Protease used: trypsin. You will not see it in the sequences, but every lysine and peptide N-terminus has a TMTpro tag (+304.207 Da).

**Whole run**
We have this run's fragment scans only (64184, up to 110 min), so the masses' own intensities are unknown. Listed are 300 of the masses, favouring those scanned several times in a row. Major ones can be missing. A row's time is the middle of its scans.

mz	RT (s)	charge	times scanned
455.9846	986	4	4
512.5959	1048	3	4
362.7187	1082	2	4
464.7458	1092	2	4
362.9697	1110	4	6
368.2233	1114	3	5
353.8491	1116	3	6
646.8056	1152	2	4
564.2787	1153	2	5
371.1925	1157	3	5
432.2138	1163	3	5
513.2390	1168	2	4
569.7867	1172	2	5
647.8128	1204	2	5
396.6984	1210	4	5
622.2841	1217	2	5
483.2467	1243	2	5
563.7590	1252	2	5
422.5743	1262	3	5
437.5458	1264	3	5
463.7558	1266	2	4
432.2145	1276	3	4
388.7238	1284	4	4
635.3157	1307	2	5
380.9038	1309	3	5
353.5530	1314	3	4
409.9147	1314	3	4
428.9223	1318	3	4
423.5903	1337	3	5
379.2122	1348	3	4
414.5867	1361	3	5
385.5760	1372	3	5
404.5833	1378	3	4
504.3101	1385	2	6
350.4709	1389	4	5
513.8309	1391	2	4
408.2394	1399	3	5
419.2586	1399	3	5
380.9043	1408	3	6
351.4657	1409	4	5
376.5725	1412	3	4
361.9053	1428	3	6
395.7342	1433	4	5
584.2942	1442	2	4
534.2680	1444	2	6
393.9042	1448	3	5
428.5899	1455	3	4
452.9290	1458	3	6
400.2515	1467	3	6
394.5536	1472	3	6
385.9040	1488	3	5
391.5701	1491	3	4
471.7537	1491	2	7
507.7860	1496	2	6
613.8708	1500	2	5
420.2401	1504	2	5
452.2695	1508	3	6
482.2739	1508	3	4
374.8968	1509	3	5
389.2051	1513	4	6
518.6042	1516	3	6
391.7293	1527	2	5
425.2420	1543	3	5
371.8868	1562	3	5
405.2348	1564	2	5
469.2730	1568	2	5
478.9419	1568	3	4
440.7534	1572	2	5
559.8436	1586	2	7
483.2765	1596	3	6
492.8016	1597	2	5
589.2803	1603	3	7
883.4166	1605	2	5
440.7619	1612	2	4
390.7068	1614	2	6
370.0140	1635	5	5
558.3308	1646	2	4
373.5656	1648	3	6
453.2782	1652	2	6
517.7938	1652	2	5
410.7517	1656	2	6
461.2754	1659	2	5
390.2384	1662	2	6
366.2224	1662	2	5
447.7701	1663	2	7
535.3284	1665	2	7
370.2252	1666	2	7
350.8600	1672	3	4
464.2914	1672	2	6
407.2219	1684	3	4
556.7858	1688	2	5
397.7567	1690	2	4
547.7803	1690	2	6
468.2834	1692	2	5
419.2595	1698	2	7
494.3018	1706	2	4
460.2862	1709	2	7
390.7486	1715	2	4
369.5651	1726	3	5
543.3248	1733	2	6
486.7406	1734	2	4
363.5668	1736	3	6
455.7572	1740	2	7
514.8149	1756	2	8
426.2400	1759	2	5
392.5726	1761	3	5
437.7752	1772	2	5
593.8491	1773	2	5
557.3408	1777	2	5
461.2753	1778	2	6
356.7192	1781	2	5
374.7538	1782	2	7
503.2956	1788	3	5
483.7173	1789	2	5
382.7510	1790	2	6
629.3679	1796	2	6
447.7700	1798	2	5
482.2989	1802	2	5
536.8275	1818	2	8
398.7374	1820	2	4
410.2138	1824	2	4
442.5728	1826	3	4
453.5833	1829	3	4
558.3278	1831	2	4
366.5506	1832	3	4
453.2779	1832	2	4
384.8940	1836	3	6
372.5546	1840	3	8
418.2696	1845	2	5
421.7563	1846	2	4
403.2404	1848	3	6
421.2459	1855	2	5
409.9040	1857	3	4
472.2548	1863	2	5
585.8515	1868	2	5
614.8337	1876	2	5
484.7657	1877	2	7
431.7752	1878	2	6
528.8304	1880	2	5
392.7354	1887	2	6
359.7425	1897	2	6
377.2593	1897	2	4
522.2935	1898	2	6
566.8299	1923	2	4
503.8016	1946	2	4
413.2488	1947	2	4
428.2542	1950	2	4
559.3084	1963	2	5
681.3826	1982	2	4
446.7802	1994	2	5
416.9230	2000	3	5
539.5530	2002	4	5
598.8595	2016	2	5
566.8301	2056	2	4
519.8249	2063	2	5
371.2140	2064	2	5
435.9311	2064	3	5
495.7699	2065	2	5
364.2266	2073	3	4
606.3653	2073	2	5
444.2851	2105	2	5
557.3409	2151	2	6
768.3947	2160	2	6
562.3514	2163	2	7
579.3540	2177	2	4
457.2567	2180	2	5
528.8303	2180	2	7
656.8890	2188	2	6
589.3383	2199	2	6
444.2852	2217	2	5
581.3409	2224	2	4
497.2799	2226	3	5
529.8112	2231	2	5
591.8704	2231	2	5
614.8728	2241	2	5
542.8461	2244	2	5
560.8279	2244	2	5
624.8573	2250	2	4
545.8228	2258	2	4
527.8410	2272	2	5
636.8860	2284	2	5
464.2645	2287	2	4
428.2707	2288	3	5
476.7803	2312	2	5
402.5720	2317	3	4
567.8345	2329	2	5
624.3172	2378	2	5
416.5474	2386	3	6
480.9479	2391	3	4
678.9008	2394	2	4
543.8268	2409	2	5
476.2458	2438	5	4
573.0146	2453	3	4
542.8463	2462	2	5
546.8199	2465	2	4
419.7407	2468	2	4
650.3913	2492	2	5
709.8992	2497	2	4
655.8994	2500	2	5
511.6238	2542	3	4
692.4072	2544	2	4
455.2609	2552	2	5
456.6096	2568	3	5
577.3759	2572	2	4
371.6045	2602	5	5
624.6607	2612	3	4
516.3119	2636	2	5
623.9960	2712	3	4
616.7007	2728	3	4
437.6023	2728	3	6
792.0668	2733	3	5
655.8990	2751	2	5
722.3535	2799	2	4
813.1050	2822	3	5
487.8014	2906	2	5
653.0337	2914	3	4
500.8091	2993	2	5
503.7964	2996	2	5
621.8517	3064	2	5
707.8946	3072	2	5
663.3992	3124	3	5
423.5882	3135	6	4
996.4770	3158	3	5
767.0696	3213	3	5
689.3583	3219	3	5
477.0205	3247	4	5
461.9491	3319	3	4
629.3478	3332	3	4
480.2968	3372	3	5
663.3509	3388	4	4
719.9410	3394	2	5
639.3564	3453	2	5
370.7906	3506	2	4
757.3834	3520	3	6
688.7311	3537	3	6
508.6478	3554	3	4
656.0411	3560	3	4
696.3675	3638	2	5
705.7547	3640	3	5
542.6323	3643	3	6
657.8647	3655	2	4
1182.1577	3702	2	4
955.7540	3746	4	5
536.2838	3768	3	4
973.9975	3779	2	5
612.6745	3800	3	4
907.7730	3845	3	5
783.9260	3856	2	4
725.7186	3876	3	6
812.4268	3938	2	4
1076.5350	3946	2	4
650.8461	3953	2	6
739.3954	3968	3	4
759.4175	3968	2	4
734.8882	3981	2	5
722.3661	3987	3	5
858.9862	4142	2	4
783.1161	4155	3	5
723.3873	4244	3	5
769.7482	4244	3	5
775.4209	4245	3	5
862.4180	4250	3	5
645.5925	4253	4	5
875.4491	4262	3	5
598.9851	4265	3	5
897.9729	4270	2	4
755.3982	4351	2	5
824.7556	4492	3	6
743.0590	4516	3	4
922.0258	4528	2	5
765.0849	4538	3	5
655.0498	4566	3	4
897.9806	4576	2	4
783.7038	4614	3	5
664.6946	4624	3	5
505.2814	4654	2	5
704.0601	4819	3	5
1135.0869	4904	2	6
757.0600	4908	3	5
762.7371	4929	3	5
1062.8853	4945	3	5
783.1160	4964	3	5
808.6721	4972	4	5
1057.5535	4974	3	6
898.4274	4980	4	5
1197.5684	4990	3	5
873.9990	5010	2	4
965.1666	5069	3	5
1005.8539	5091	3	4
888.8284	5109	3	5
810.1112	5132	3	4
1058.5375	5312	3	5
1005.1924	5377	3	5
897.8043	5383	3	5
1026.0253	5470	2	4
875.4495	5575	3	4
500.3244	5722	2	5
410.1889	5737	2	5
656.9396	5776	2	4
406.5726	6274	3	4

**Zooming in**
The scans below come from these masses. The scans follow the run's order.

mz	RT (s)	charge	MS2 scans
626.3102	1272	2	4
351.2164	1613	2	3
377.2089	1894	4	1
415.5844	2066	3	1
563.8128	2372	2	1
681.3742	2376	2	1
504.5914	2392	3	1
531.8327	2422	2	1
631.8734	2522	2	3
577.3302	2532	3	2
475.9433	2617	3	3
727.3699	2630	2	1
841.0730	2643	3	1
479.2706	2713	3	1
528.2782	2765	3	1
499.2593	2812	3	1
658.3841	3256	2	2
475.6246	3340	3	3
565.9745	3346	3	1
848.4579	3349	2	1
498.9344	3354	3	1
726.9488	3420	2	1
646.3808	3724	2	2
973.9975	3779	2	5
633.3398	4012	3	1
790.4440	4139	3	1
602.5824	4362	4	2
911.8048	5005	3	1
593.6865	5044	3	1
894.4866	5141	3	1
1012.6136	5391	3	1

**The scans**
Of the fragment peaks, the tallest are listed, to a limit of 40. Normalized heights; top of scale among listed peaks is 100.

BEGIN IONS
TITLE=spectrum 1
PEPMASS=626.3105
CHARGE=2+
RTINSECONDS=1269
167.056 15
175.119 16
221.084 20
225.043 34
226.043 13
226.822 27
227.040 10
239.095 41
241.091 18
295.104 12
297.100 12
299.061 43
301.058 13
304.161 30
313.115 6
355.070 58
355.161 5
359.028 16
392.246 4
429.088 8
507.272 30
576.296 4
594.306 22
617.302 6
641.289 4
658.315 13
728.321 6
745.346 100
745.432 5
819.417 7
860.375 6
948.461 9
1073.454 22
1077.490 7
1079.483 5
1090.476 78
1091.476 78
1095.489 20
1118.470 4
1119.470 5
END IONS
Putative peptide: SN(deam)SPQEER
Probability correct: 99%
Other candidates: none in contention
What each peak is:
| m/z | ion |
|---|---|
| 175.119 | y1 |
| 304.161 | y2 |
| 355.161 | internal-PQE |
| 392.246 | b1 |
| 507.272 | b2 |
| 576.296 | b3-H2O |
| 594.306 | b3 |
| 617.302 | prec-H2O²⁺ |
| 641.289 | y5-NH3 |
| 658.315 | y5 |
| 728.321 | y6-NH3 |
| 745.346 | y6 |
| 819.417 | b5 |
| 860.375 | y7 |
| 948.461 | b6 |

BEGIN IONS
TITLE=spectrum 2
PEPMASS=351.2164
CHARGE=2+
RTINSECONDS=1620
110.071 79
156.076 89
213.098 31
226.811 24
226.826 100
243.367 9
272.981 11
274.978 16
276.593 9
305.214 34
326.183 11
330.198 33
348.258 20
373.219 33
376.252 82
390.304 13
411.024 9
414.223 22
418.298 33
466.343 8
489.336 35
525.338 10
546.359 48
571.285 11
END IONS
Putative peptide: unidentified

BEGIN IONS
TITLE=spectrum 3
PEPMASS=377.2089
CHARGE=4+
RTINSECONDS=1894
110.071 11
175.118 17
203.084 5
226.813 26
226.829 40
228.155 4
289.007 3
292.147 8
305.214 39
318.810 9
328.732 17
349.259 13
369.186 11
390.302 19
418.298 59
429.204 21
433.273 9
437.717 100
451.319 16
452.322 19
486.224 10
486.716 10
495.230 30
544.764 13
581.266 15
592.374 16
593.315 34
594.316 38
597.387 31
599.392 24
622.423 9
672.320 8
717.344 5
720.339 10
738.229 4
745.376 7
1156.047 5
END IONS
Putative peptide: LVDHRENYR
Probability correct: 95%
Other candidates: none in contention
What each peak is:
| m/z | ion |
|---|---|
| 110.071 | Imm-H |
| 175.118 | y1 |
| 292.147 | y6³⁺ |
| 305.214 | whole tag |
| 369.186 | y5²⁺ |
| 390.302 | a1 |
| 418.298 | b1 |
| 429.204 | y6-NH3²⁺ |
| 437.717 | y6²⁺ |
| 486.224 | y7-H2O²⁺ |
| 486.716 | y7-NH3²⁺ |
| 495.230 | y7²⁺ |
| 544.764 | y8²⁺ |
| 581.266 | y4 |
| 720.339 | y5-NH3 |

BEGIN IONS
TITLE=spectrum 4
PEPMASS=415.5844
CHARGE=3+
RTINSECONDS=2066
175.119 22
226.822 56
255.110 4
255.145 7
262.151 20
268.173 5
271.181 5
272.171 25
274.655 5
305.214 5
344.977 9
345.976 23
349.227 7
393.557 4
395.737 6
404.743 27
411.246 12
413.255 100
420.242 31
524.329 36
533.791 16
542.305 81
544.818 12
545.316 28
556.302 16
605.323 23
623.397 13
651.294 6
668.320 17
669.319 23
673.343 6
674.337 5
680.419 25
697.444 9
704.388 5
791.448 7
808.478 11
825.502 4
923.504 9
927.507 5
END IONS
Putative peptide: DQGVLRPR
Probability correct: 99%
Other candidates: none in contention
What each peak is:
| m/z | ion |
|---|---|
| 175.119 | y1 |
| 255.145 | y2-NH3 |
| 271.181 | y4²⁺ |
| 272.171 | y2 |
| 305.214 | whole tag |
| 349.227 | y6²⁺ |
| 404.743 | y7-NH3²⁺ |
| 411.246 | y3-NH3 |
| 413.255 | y7²⁺ |
| 420.242 | b1 |
| 524.329 | y4-NH3 |
| 605.323 | b3 |
| 623.397 | y5-NH3 |
| 680.419 | y6-NH3 |
| 697.444 | y6 |
| 704.388 | b4 |
| 808.478 | y7-NH3 |
| 825.502 | y7 |

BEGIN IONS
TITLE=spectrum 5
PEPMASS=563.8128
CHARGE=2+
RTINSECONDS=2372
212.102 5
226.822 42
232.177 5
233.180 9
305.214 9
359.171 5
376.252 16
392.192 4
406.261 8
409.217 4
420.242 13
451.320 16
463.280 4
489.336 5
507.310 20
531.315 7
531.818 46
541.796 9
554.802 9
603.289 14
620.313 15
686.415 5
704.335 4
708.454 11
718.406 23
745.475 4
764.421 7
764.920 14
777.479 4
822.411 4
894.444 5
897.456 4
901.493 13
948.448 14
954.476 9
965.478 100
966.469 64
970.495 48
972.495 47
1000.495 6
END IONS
Putative peptide: TTPNFSR
Probability correct: 30%
Other candidates: something else (prob. 70%)
What each peak is:
| m/z | ion |
|---|---|
| 305.214 | whole tag |
| 392.192 | y3-NH3 |
| 406.261 | b1 |
| 409.217 | y3 |
| 507.310 | b2 |
| 554.802 | prec-H2O²⁺ |
| 603.289 | y5-NH3 |
| 620.313 | y5 |
| 704.335 | y6-NH3 |
| 718.406 | b4 |

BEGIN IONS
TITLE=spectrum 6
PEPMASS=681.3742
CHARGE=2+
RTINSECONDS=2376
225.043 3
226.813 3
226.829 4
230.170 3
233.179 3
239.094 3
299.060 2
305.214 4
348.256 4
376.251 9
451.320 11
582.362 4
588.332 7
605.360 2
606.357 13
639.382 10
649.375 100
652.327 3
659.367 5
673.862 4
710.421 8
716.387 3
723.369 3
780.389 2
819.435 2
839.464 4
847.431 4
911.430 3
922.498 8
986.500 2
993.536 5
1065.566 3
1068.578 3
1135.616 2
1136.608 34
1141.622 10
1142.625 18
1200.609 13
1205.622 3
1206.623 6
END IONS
Putative peptide: AM(ox)EAGMK
Probability correct: 99%
Other candidates: none in contention
What each peak is:
| m/z | ion |
|---|---|
| 305.214 | whole tag |
| 348.256 | a1 |
| 376.251 | b1 |
| 451.320 | y1 |
| 582.362 | y2 |
| 588.332 | b3-CH4SO |
| 639.382 | y3 |
| 649.375 | prec-CH4SO²⁺ |
| 652.327 | b3 |
| 659.367 | b4-CH4SO |
| 710.421 | y4 |
| 716.387 | b5-CH4SO |
| 723.369 | b4 |
| 780.389 | b5 |
| 839.464 | y5 |
| 847.431 | b6-CH4SO |
| 911.430 | b6 |
| 922.498 | y6-CH4SO |
| 986.500 | y6 |

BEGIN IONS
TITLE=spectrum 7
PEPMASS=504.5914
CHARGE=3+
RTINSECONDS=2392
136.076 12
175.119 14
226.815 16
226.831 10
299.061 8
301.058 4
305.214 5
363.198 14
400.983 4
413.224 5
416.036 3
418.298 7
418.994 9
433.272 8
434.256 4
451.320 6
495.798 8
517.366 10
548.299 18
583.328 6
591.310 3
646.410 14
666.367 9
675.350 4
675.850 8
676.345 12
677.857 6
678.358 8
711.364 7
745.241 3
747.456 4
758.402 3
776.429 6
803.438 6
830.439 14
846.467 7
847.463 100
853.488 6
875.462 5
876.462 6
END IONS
Putative peptide: ENYAM(ox)GLTHR
Probability correct: 99%
Other candidates: none in contention
What each peak is:
| m/z | ion |
|---|---|
| 136.076 | Imm-Y |
| 175.119 | y1 |
| 305.214 | whole tag |
| 413.224 | y3 |
| 434.256 | b1 |
| 548.299 | b2 |
| 583.328 | y5 |
| 666.367 | y6-CH4SO |
| 711.364 | b3 |

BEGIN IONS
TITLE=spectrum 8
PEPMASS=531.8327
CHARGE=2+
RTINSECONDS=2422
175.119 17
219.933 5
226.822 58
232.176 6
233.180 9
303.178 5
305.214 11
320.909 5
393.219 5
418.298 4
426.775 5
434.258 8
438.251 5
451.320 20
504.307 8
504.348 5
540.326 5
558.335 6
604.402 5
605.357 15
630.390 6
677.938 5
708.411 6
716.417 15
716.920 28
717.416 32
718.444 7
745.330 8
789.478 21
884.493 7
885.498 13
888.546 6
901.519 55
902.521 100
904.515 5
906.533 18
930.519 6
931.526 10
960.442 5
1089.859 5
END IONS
Putative peptide: QATIAVR
Probability correct: 80%
Other candidates: something else (prob. 20%)
What each peak is:
| m/z | ion |
|---|---|
| 175.119 | y1 |
| 305.214 | whole tag |
| 504.307 | b2 |
| 605.357 | b3 |
| 630.390 | y6 |
| 718.444 | b4 |
| 789.478 | b5 |
| 888.546 | b6 |

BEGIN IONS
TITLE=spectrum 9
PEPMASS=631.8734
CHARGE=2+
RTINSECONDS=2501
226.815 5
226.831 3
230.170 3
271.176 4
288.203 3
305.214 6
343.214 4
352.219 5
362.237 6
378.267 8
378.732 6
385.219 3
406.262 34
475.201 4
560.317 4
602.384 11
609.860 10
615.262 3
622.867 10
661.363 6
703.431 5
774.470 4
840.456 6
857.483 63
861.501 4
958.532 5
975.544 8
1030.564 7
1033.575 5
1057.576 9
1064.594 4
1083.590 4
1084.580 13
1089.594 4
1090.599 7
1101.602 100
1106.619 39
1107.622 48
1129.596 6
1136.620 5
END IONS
Putative peptide: TPVTASNIR
Probability correct: 99%
Other candidates: none in contention
What each peak is:
| m/z | ion |
|---|---|
| 271.176 | y2-NH3 |
| 288.203 | y2 |
| 305.214 | whole tag |
| 378.267 | a1 |
| 385.219 | y3-NH3 |
| 406.262 | b1 |
| 560.317 | y5 |
| 602.384 | b3 |
| 622.867 | prec-H2O²⁺ |
| 661.363 | y6 |
| 703.431 | b4 |
| 774.470 | b5 |
| 840.456 | y8-NH3 |
| 857.483 | y8 |
| 861.501 | b6 |
| 975.544 | b7 |

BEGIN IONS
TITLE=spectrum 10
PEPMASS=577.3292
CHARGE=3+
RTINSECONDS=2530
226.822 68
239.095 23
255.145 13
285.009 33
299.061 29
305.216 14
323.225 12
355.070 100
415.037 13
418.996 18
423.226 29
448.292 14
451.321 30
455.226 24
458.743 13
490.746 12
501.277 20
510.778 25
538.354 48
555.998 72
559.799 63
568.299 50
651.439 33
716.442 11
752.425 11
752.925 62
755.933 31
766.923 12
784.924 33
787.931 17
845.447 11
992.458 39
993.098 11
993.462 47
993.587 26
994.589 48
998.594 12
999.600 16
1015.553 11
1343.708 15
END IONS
Putative peptide: RGEM(ox)DAVISK
Probability correct: 90%
Other candidates: none in contention
What each peak is:
| m/z | ion |
|---|---|
| 305.216 | whole tag |
| 451.321 | y1 |
| 455.226 | b5²⁺ |
| 490.746 | b6²⁺ |
| 538.354 | y2 |
| 555.998 | prec-CH4SO³⁺ |
| 651.439 | y3 |
| 845.447 | b5-CH4SO |
| 1015.553 | b7-CH4SO |

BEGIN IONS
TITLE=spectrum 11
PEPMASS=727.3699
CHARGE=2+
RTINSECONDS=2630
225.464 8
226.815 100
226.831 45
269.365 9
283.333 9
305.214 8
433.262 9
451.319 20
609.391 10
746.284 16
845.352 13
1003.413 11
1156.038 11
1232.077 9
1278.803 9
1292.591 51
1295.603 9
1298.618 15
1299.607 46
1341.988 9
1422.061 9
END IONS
Putative peptide: unknown

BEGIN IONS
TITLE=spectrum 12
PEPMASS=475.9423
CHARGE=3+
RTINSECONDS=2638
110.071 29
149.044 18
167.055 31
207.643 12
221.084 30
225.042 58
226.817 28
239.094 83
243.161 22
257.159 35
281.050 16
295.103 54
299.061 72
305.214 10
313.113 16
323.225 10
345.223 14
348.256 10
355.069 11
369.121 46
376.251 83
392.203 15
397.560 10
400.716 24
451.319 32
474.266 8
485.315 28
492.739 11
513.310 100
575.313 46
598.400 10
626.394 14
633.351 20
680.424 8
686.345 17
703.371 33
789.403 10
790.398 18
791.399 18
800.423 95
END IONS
Putative peptide: AHLPQTEGLR
Probability correct: 99%
Other candidates: none in contention
What each peak is:
| m/z | ion |
|---|---|
| 110.071 | Imm-H |
| 257.159 | b2²⁺ |
| 305.214 | whole tag |
| 345.223 | y3 |
| 348.256 | a1 |
| 376.251 | b1 |
| 392.203 | y7-NH3²⁺ |
| 400.716 | y7²⁺ |
| 474.266 | y4 |
| 485.315 | a2 |
| 513.310 | b2 |
| 575.313 | y5 |
| 598.400 | a3 |
| 626.394 | b3 |
| 686.345 | y6-NH3 |
| 703.371 | y6 |
| 800.423 | y7 |

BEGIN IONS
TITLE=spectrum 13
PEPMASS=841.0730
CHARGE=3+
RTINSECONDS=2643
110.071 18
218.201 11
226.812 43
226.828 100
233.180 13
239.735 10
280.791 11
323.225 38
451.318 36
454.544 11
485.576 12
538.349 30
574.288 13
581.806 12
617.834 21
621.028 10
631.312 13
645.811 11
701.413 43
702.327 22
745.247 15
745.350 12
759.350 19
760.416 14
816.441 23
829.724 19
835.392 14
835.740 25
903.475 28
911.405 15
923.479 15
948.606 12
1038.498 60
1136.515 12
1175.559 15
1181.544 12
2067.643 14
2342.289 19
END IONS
Putative peptide: GN(-nh3)TSLYDHNNNTSDYSK
Probability correct: 70%
Other candidates: something else (prob. 30%)
What each peak is:
| m/z | ion |
|---|---|
| 110.071 | Imm-H |
| 451.318 | y1 |
| 538.349 | y2 |
| 701.413 | y3 |
| 702.327 | b10²⁺ |
| 759.350 | b11²⁺ |
| 760.416 | b5 |
| 816.441 | y4 |
| 835.392 | prec-NH3³⁺ |
| 903.475 | y5 |
| 923.479 | b6 |
| 1038.498 | b7 |
| 1175.559 | b8 |

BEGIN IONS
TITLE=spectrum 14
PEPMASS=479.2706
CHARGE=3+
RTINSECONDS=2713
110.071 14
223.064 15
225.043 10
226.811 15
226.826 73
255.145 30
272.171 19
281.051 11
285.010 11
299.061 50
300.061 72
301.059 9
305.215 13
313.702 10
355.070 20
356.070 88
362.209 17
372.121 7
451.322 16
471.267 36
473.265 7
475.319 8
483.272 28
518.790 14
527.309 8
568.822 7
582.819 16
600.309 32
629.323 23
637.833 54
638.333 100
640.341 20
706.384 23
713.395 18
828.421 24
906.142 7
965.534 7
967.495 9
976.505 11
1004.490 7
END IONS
Putative peptide: FRDIQ(deam)AQPR
Probability correct: 99%
Other candidates: none in contention
What each peak is:
| m/z | ion |
|---|---|
| 255.145 | y2-NH3 |
| 272.171 | y2 |
| 305.215 | whole tag |
| 362.209 | b3²⁺ |
| 471.267 | y4 |
| 473.265 | prec-H2O³⁺ |
| 483.272 | b5²⁺ |
| 518.790 | b6²⁺ |
| 582.819 | b7²⁺ |
| 600.309 | y5 |
| 706.384 | b3-NH3 |
| 713.395 | y6 |
| 828.421 | y7 |
| 965.534 | b5 |
| 967.495 | y8-NH3 |

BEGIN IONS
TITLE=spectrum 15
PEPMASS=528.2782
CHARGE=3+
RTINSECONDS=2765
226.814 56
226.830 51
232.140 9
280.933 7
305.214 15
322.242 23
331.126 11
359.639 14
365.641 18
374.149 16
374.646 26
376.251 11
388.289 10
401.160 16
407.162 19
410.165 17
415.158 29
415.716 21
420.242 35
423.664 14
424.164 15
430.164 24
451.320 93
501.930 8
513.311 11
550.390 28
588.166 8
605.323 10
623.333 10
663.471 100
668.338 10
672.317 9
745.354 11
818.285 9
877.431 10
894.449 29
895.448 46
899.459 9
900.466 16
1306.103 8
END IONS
Putative peptide: no confident match

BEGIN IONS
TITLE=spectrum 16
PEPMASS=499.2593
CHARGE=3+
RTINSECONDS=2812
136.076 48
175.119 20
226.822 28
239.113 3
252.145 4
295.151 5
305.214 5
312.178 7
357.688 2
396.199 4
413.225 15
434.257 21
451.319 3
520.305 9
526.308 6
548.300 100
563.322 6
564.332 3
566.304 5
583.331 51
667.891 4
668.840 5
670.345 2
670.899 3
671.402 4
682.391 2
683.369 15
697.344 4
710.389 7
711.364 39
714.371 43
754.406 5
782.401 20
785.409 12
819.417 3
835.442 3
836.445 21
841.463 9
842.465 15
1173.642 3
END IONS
Against scan 7, this peptide measures about 16.00 Da lighter. Recurring here: scan 7's b1, b2, b3, y1, y3 and y5.
Putative peptide: ENYAMGLTHR
Probability correct: 99%
Other candidates: none in contention
What each peak is:
| m/z | ion |
|---|---|
| 136.076 | Imm-Y |
| 175.119 | y1 |
| 239.113 | internal-TH |
| 295.151 | y2-NH3 |
| 305.214 | whole tag |
| 312.178 | y2 |
| 357.688 | y6²⁺ |
| 396.199 | y3-NH3 |
| 413.225 | y3 |
| 434.257 | b1 |
| 520.305 | a2 |
| 526.308 | y4 |
| 548.300 | b2 |
| 566.304 | y5-NH3 |
| 583.331 | y5 |
| 683.369 | a3 |
| 697.344 | y6-NH3 |
| 711.364 | b3 |
| 714.371 | y6 |
| 754.406 | a4 |
| 782.401 | b4 |
| 785.409 | y7 |

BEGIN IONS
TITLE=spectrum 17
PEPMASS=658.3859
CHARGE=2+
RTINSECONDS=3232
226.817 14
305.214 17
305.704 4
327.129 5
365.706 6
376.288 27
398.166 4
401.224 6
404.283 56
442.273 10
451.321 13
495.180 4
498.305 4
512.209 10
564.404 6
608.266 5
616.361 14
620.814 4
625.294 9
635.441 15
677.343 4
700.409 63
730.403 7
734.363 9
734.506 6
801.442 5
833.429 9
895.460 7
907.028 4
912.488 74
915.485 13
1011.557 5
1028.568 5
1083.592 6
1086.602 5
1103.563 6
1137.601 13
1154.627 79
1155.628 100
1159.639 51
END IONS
Putative peptide: VPDNANIIR
Probability correct: 99%
Other candidates: none in contention
What each peak is:
| m/z | ion |
|---|---|
| 305.214 | whole tag |
| 327.129 | internal-PDN |
| 376.288 | a1 |
| 398.166 | internal-PDNA |
| 404.283 | b1 |
| 498.305 | y4-NH3 |
| 512.209 | internal-PDNAN |
| 616.361 | b3 |
| 625.294 | internal-PDNANI |
| 700.409 | y6 |
| 730.403 | b4 |
| 801.442 | b5 |
| 895.460 | y8-NH3 |
| 912.488 | y8 |
| 915.485 | b6 |
| 1028.568 | b7 |
Likely also present: DAADGVVGNHVAIK/3 at m/z 658.71, with y1 451.321, y2 564.404, y3 635.441, b4 677.343, b5 734.363, y4 734.506, b6 833.429, b9 1103.563

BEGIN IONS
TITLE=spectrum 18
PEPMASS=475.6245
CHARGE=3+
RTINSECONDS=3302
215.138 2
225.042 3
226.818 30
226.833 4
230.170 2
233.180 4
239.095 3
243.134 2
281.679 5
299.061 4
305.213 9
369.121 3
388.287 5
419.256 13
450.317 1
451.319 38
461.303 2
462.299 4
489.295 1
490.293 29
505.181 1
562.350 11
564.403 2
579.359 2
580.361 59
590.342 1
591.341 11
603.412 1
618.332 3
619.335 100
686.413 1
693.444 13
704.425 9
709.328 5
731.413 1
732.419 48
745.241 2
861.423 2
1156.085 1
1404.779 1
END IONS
Putative peptide: NAELIEK
Probability correct: 98%
Other candidates: none in contention
What each peak is:
| m/z | ion |
|---|---|
| 215.138 | internal-EL-CO |
| 243.134 | internal-EL |
| 281.679 | y2-H2O²⁺ |
| 305.213 | whole tag |
| 419.256 | b1 |
| 451.319 | y1 |
| 462.299 | a2 |
| 490.293 | b2 |
| 562.350 | y2-H2O |
| 580.361 | y2 |
| 591.341 | a3 |
| 619.335 | b3 |
| 693.444 | y3 |
| 704.425 | a4 |
| 732.419 | b4 |

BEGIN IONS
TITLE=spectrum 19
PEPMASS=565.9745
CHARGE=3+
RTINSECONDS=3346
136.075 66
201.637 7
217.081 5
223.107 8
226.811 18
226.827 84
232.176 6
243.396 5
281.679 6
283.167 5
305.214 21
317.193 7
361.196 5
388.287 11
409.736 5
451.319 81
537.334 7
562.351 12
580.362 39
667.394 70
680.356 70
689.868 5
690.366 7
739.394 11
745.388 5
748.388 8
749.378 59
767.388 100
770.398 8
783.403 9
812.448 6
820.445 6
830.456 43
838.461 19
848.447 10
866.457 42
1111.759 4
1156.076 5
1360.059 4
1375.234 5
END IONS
Putative peptide: PYDSVYSEK
Probability correct: 99%
Other candidates: none in contention
What each peak is:
| m/z | ion |
|---|---|
| 136.075 | Imm-Y |
| 217.081 | internal-SE |
| 281.679 | y2-H2O²⁺ |
| 305.214 | whole tag |
| 451.319 | y1 |
| 537.334 | a2 |
| 562.351 | y2-H2O |
| 580.362 | y2 |
| 667.394 | y3 |
| 680.356 | b3 |
| 739.394 | a4 |
| 749.378 | b4-H2O |
| 767.388 | b4 |
| 812.448 | y4-H2O |
| 830.456 | y4 |
| 838.461 | a5 |
| 848.447 | b5-H2O |
| 866.457 | b5 |

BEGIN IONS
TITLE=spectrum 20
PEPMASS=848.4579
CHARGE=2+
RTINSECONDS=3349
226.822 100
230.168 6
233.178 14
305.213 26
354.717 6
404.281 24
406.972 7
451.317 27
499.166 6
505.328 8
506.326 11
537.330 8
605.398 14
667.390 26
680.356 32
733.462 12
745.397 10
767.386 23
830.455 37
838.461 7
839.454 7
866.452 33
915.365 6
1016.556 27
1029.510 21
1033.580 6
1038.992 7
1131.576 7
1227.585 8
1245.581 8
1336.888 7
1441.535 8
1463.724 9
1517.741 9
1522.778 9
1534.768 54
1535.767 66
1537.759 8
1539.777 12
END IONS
The same neutral mass as scan 19, at another charge and at about the same time. Recurring here: that scan's b3, b4, b5, y1, y3 and y4.
Putative peptide: PYDSVYSEK
Probability correct: 99%
Other candidates: none in contention
What each peak is:
| m/z | ion |
|---|---|
| 305.213 | whole tag |
| 451.317 | y1 |
| 537.330 | a2 |
| 667.390 | y3 |
| 680.356 | b3 |
| 767.386 | b4 |
| 830.455 | y4 |
| 838.461 | a5 |
| 839.454 | prec-H2O²⁺ |
| 866.452 | b5 |
| 1016.556 | y6 |
| 1029.510 | b6 |
| 1131.576 | y7 |
| 1227.585 | b8-H2O |
| 1245.581 | b8 |

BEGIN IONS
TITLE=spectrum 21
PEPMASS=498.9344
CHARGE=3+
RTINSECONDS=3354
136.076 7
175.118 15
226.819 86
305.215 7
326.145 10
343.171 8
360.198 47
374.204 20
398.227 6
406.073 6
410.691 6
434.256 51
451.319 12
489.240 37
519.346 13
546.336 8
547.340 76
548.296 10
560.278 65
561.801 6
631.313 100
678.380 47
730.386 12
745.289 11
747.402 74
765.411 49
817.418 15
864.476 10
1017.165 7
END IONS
Putative peptide: ELMSVAAEGQR
Probability correct: 99%
Other candidates: none in contention
What each peak is:
| m/z | ion |
|---|---|
| 175.118 | y1 |
| 305.215 | whole tag |
| 343.171 | y3-NH3 |
| 360.198 | y3 |
| 434.256 | b1 |
| 489.240 | y4 |
| 519.346 | a2 |
| 547.340 | b2 |
| 560.278 | y5 |
| 631.313 | y6 |
| 678.380 | b3 |
| 730.386 | y7 |
| 747.402 | b4-H2O |
| 765.411 | b4 |
| 817.418 | y8 |
| 864.476 | b5 |

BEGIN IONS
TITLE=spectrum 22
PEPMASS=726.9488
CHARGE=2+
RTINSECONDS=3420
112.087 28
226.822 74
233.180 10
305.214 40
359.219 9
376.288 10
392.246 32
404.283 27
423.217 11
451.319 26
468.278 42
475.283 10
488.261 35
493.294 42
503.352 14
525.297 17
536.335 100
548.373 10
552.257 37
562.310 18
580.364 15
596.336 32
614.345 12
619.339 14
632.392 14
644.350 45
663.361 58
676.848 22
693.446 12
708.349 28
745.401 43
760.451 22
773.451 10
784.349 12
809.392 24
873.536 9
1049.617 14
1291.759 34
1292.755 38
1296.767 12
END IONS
Putative peptide: VVEQIEK
Probability correct: 99%
Other candidates: none in contention
What each peak is:
| m/z | ion |
|---|---|
| 305.214 | whole tag |
| 376.288 | a1 |
| 404.283 | b1 |
| 451.319 | y1 |
| 503.352 | b2 |
| 580.364 | y2 |
| 632.392 | b3 |
| 693.446 | y3 |
| 760.451 | b4 |
| 873.536 | b5 |
| 1049.617 | y6 |

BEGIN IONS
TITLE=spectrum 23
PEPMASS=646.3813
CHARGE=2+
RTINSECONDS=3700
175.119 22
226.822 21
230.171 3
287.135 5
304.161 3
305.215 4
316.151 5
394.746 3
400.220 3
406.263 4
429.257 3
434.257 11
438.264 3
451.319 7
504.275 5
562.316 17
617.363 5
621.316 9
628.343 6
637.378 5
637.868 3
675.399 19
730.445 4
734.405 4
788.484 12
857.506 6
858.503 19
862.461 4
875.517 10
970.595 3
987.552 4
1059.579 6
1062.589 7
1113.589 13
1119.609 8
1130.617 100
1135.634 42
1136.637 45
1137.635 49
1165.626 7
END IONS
Putative peptide: EQILSLER
Probability correct: 99%
Other candidates: none in contention
What each peak is:
| m/z | ion |
|---|---|
| 175.119 | y1 |
| 287.135 | y2-NH3 |
| 304.161 | y2 |
| 305.215 | whole tag |
| 400.220 | y3-NH3 |
| 406.263 | a1 |
| 434.257 | b1 |
| 504.275 | y4 |
| 562.316 | b2 |
| 617.363 | y5 |
| 637.378 | prec-H2O²⁺ |
| 637.868 | prec-NH3²⁺ |
| 675.399 | b3 |
| 730.445 | y6 |
| 788.484 | b4 |
| 857.506 | b5-H2O |
| 858.503 | y7 |
| 875.517 | b5 |
| 970.595 | b6-H2O |

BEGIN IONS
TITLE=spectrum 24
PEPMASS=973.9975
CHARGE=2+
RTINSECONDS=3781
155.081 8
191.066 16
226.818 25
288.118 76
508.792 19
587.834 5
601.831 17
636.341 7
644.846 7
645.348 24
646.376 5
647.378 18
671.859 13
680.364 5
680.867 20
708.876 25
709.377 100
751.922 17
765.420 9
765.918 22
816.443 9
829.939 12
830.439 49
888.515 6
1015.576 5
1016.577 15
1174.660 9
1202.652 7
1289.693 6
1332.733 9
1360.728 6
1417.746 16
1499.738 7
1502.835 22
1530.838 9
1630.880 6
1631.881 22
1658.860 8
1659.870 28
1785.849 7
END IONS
Putative peptide: RADQIQWSAGIEPGD
Probability correct: 99%
Other candidates: none in contention
What each peak is:
| m/z | ion |
|---|---|
| 155.081 | internal-PG |
| 191.066 | y2 |
| 288.118 | y3 |
| 601.831 | b7²⁺ |
| 636.341 | b8-H2O²⁺ |
| 645.348 | b8²⁺ |
| 647.378 | b3 |
| 671.859 | b9-H2O²⁺ |
| 680.867 | b9²⁺ |
| 709.377 | b10²⁺ |
| 765.918 | b11²⁺ |
| 830.439 | b12²⁺ |
| 888.515 | b5 |
| 1016.577 | b6 |
| 1174.660 | a7 |
| 1202.652 | b7 |
| 1289.693 | b8 |
| 1332.733 | a9 |
| 1360.728 | b9 |
| 1417.746 | b10 |
| 1502.835 | a11 |
| 1530.838 | b11 |
| 1631.881 | a12 |
| 1659.870 | b12 |

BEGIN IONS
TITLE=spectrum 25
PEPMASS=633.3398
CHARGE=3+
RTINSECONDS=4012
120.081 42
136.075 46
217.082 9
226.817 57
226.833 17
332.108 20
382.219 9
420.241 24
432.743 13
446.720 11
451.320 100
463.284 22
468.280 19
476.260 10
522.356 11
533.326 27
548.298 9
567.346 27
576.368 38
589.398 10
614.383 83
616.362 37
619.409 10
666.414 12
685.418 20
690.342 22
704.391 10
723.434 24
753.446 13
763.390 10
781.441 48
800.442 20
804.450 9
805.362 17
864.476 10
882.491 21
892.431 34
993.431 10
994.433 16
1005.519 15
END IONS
Putative peptide: DLTFTSEDAYK
Probability correct: 99%
Other candidates: none in contention
What each peak is:
| m/z | ion |
|---|---|
| 120.081 | Imm-F |
| 136.075 | Imm-Y |
| 217.082 | internal-SE |
| 332.108 | internal-SED |
| 420.241 | b1 |
| 451.320 | y1 |
| 533.326 | b2 |
| 614.383 | y2 |
| 616.362 | b3-H2O |
| 685.418 | y3 |
| 753.446 | a4 |
| 781.441 | b4 |
| 800.442 | y4 |
| 864.476 | b5-H2O |
| 882.491 | b5 |

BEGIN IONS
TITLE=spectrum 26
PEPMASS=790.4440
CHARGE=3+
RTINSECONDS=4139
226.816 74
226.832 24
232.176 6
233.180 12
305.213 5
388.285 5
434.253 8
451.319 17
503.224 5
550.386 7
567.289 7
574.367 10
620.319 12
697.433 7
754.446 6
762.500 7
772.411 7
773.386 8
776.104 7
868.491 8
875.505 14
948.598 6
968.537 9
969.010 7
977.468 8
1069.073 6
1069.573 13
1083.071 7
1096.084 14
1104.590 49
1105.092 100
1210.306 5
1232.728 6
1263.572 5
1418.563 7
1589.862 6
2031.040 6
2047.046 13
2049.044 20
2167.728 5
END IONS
Putative peptide: EADLEDRIYPTPLTK
Probability correct: 99%
Other candidates: none in contention
What each peak is:
| m/z | ion |
|---|---|
| 305.213 | whole tag |
| 434.253 | b1 |
| 451.319 | y1 |
| 567.289 | b7²⁺ |
| 620.319 | b3 |
| 754.446 | y10²⁺ |
| 762.500 | y4 |
| 875.505 | y12²⁺ |
| 968.537 | y14²⁺ |
| 977.468 | b6 |

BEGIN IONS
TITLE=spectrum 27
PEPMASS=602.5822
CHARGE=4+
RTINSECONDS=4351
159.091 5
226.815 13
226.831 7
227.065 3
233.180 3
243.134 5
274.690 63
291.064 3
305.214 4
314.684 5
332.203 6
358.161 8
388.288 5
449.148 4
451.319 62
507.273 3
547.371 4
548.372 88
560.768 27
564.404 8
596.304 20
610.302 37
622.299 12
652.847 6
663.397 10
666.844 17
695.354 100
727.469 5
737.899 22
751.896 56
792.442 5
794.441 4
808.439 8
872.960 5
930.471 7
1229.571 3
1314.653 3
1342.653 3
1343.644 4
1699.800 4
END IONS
Putative peptide: SDDNRNNVIGLLEDPK
Probability correct: 99%
Other candidates: none in contention
What each peak is:
| m/z | ion |
|---|---|
| 243.134 | internal-LE |
| 274.690 | y2²⁺ |
| 305.214 | whole tag |
| 332.203 | y3²⁺ |
| 358.161 | internal-LED |
| 451.319 | y1 |
| 507.273 | b2 |
| 548.372 | y2 |
| 560.768 | b7²⁺ |
| 610.302 | b8²⁺ |
| 622.299 | b3 |
| 663.397 | y3 |
| 666.844 | b9²⁺ |
| 695.354 | b10²⁺ |
| 751.896 | b11²⁺ |
| 792.442 | y4 |
| 808.439 | b12²⁺ |
| 872.960 | b13²⁺ |
| 930.471 | b14²⁺ |

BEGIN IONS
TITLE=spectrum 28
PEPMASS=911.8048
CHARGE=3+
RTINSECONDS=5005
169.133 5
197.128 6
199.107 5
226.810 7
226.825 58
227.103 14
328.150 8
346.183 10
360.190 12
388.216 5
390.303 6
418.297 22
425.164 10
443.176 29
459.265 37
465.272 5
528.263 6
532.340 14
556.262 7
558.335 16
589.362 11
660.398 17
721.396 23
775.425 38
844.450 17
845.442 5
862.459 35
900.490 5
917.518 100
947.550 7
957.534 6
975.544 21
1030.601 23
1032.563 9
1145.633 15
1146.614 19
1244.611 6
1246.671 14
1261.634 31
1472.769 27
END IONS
Putative peptide: INGADSLGNDPETDLPVYVLNGR
Probability correct: 99%
Other candidates: none in contention
What each peak is:
| m/z | ion |
|---|---|
| 169.133 | internal-PV-CO |
| 197.128 | internal-PV |
| 199.107 | internal-PE-CO |
| 227.103 | internal-PE |
| 328.150 | internal-PET |
| 346.183 | y3 |
| 360.190 | internal-PVY |
| 390.303 | a1 |
| 418.297 | b1 |
| 443.176 | internal-DPET |
| 459.265 | y4 |
| 532.340 | b2 |
| 556.262 | internal-PETDL |
| 558.335 | y5 |
| 589.362 | b3 |
| 660.398 | b4 |
| 721.396 | y6 |
| 775.425 | b5 |
| 844.450 | b6-H2O |
| 862.459 | b6 |
| 900.490 | y8-NH3 |
| 917.518 | y8 |
| 947.550 | a7 |
| 957.534 | b7-H2O |
| 975.544 | b7 |
| 1030.601 | y9 |
| 1032.563 | b8 |
| 1145.633 | y10 |
| 1146.614 | b9 |
| 1244.611 | b10-NH3 |
| 1246.671 | y11 |
| 1261.634 | b10 |
| 1472.769 | y13 |

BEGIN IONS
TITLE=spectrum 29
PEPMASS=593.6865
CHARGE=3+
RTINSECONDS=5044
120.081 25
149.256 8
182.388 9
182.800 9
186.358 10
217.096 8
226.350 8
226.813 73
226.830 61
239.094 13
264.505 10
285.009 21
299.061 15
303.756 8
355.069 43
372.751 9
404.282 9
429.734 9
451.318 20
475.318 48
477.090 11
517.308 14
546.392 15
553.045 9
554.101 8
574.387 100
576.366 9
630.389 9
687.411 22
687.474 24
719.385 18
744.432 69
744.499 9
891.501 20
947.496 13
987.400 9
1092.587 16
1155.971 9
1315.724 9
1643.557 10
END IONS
Putative peptide: VAVIGSGFGGLSAAIR
Probability correct: 99%
Other candidates: none in contention
What each peak is:
| m/z | ion |
|---|---|
| 120.081 | Imm-F |
| 404.282 | b1 |
| 475.318 | b2 |
| 517.308 | y5 |
| 546.392 | a3 |
| 574.387 | b3 |
| 630.389 | y6 |
| 687.411 | y7 |
| 687.474 | b4 |
| 744.432 | y8 |
| 744.499 | b5 |
| 891.501 | y9 |
| 1092.587 | y12 |

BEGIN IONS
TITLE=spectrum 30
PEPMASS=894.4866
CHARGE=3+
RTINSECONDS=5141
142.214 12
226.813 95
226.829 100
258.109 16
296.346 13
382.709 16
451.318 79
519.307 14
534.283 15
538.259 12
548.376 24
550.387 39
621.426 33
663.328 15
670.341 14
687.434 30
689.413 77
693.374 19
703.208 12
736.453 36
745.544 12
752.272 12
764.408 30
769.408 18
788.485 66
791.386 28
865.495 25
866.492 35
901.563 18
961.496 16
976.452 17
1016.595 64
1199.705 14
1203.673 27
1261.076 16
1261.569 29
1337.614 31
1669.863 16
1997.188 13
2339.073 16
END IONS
Putative peptide: VDGLVLDLSNN(deam)GGGSLEDAVK
Probability correct: 75%
Other candidates: VDGLVLDLSN(deam)NGGGSLEDAVK (prob. 15%)
What each peak is for the first candidate:
| m/z | ion |
|---|---|
| 451.318 | y1 |
| 519.307 | b2 |
| 550.387 | y2 |
| 621.426 | y3 |
| 689.413 | b4 |
| 736.453 | y4 |
| 788.485 | b5 |
| 865.495 | y5 |
| 901.563 | b6 |
| 1016.595 | b7 |

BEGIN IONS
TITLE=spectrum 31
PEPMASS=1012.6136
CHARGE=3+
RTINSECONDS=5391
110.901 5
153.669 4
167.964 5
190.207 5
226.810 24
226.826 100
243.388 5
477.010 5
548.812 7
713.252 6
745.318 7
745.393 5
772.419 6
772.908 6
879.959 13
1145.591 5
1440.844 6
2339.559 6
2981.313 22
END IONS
Putative peptide: no reliable match

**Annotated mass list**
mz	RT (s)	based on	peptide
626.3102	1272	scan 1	SN(deam)SPQEER
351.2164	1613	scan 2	unknown
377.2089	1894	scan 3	LVDHRENYR
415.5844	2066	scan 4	DQGVLRPR
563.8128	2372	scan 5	TTPNFSR (only a guess)
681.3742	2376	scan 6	AM(ox)EAGMK
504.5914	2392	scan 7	ENYAM(ox)GLTHR
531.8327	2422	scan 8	QATIAVR (uncertain)
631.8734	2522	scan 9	TPVTASNIR
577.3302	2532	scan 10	RGEM(ox)DAVISK
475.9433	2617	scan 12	AHLPQTEGLR
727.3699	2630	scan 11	unknown
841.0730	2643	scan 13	GN(-nh3)TSLYDHNNNTSDYSK (uncertain)
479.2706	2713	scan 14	FRDIQ(deam)AQPR
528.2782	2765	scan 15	unknown
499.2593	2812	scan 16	ENYAMGLTHR
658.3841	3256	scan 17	VPDNANIIR
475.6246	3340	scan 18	NAELIEK
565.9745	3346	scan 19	PYDSVYSEK
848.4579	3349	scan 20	PYDSVYSEK
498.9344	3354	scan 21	ELMSVAAEGQR
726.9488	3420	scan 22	VVEQIEK
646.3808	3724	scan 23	EQILSLER
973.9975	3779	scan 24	RADQIQWSAGIEPGD
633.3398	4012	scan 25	DLTFTSEDAYK
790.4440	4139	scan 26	EADLEDRIYPTPLTK
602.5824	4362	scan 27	SDDNRNNVIGLLEDPK
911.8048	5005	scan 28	INGADSLGNDPETDLPVYVLNGR
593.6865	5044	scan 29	VAVIGSGFGGLSAAIR
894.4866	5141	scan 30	VDGLVLDLSNN(deam)GGGSLEDAVK (uncertain)
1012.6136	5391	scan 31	unknown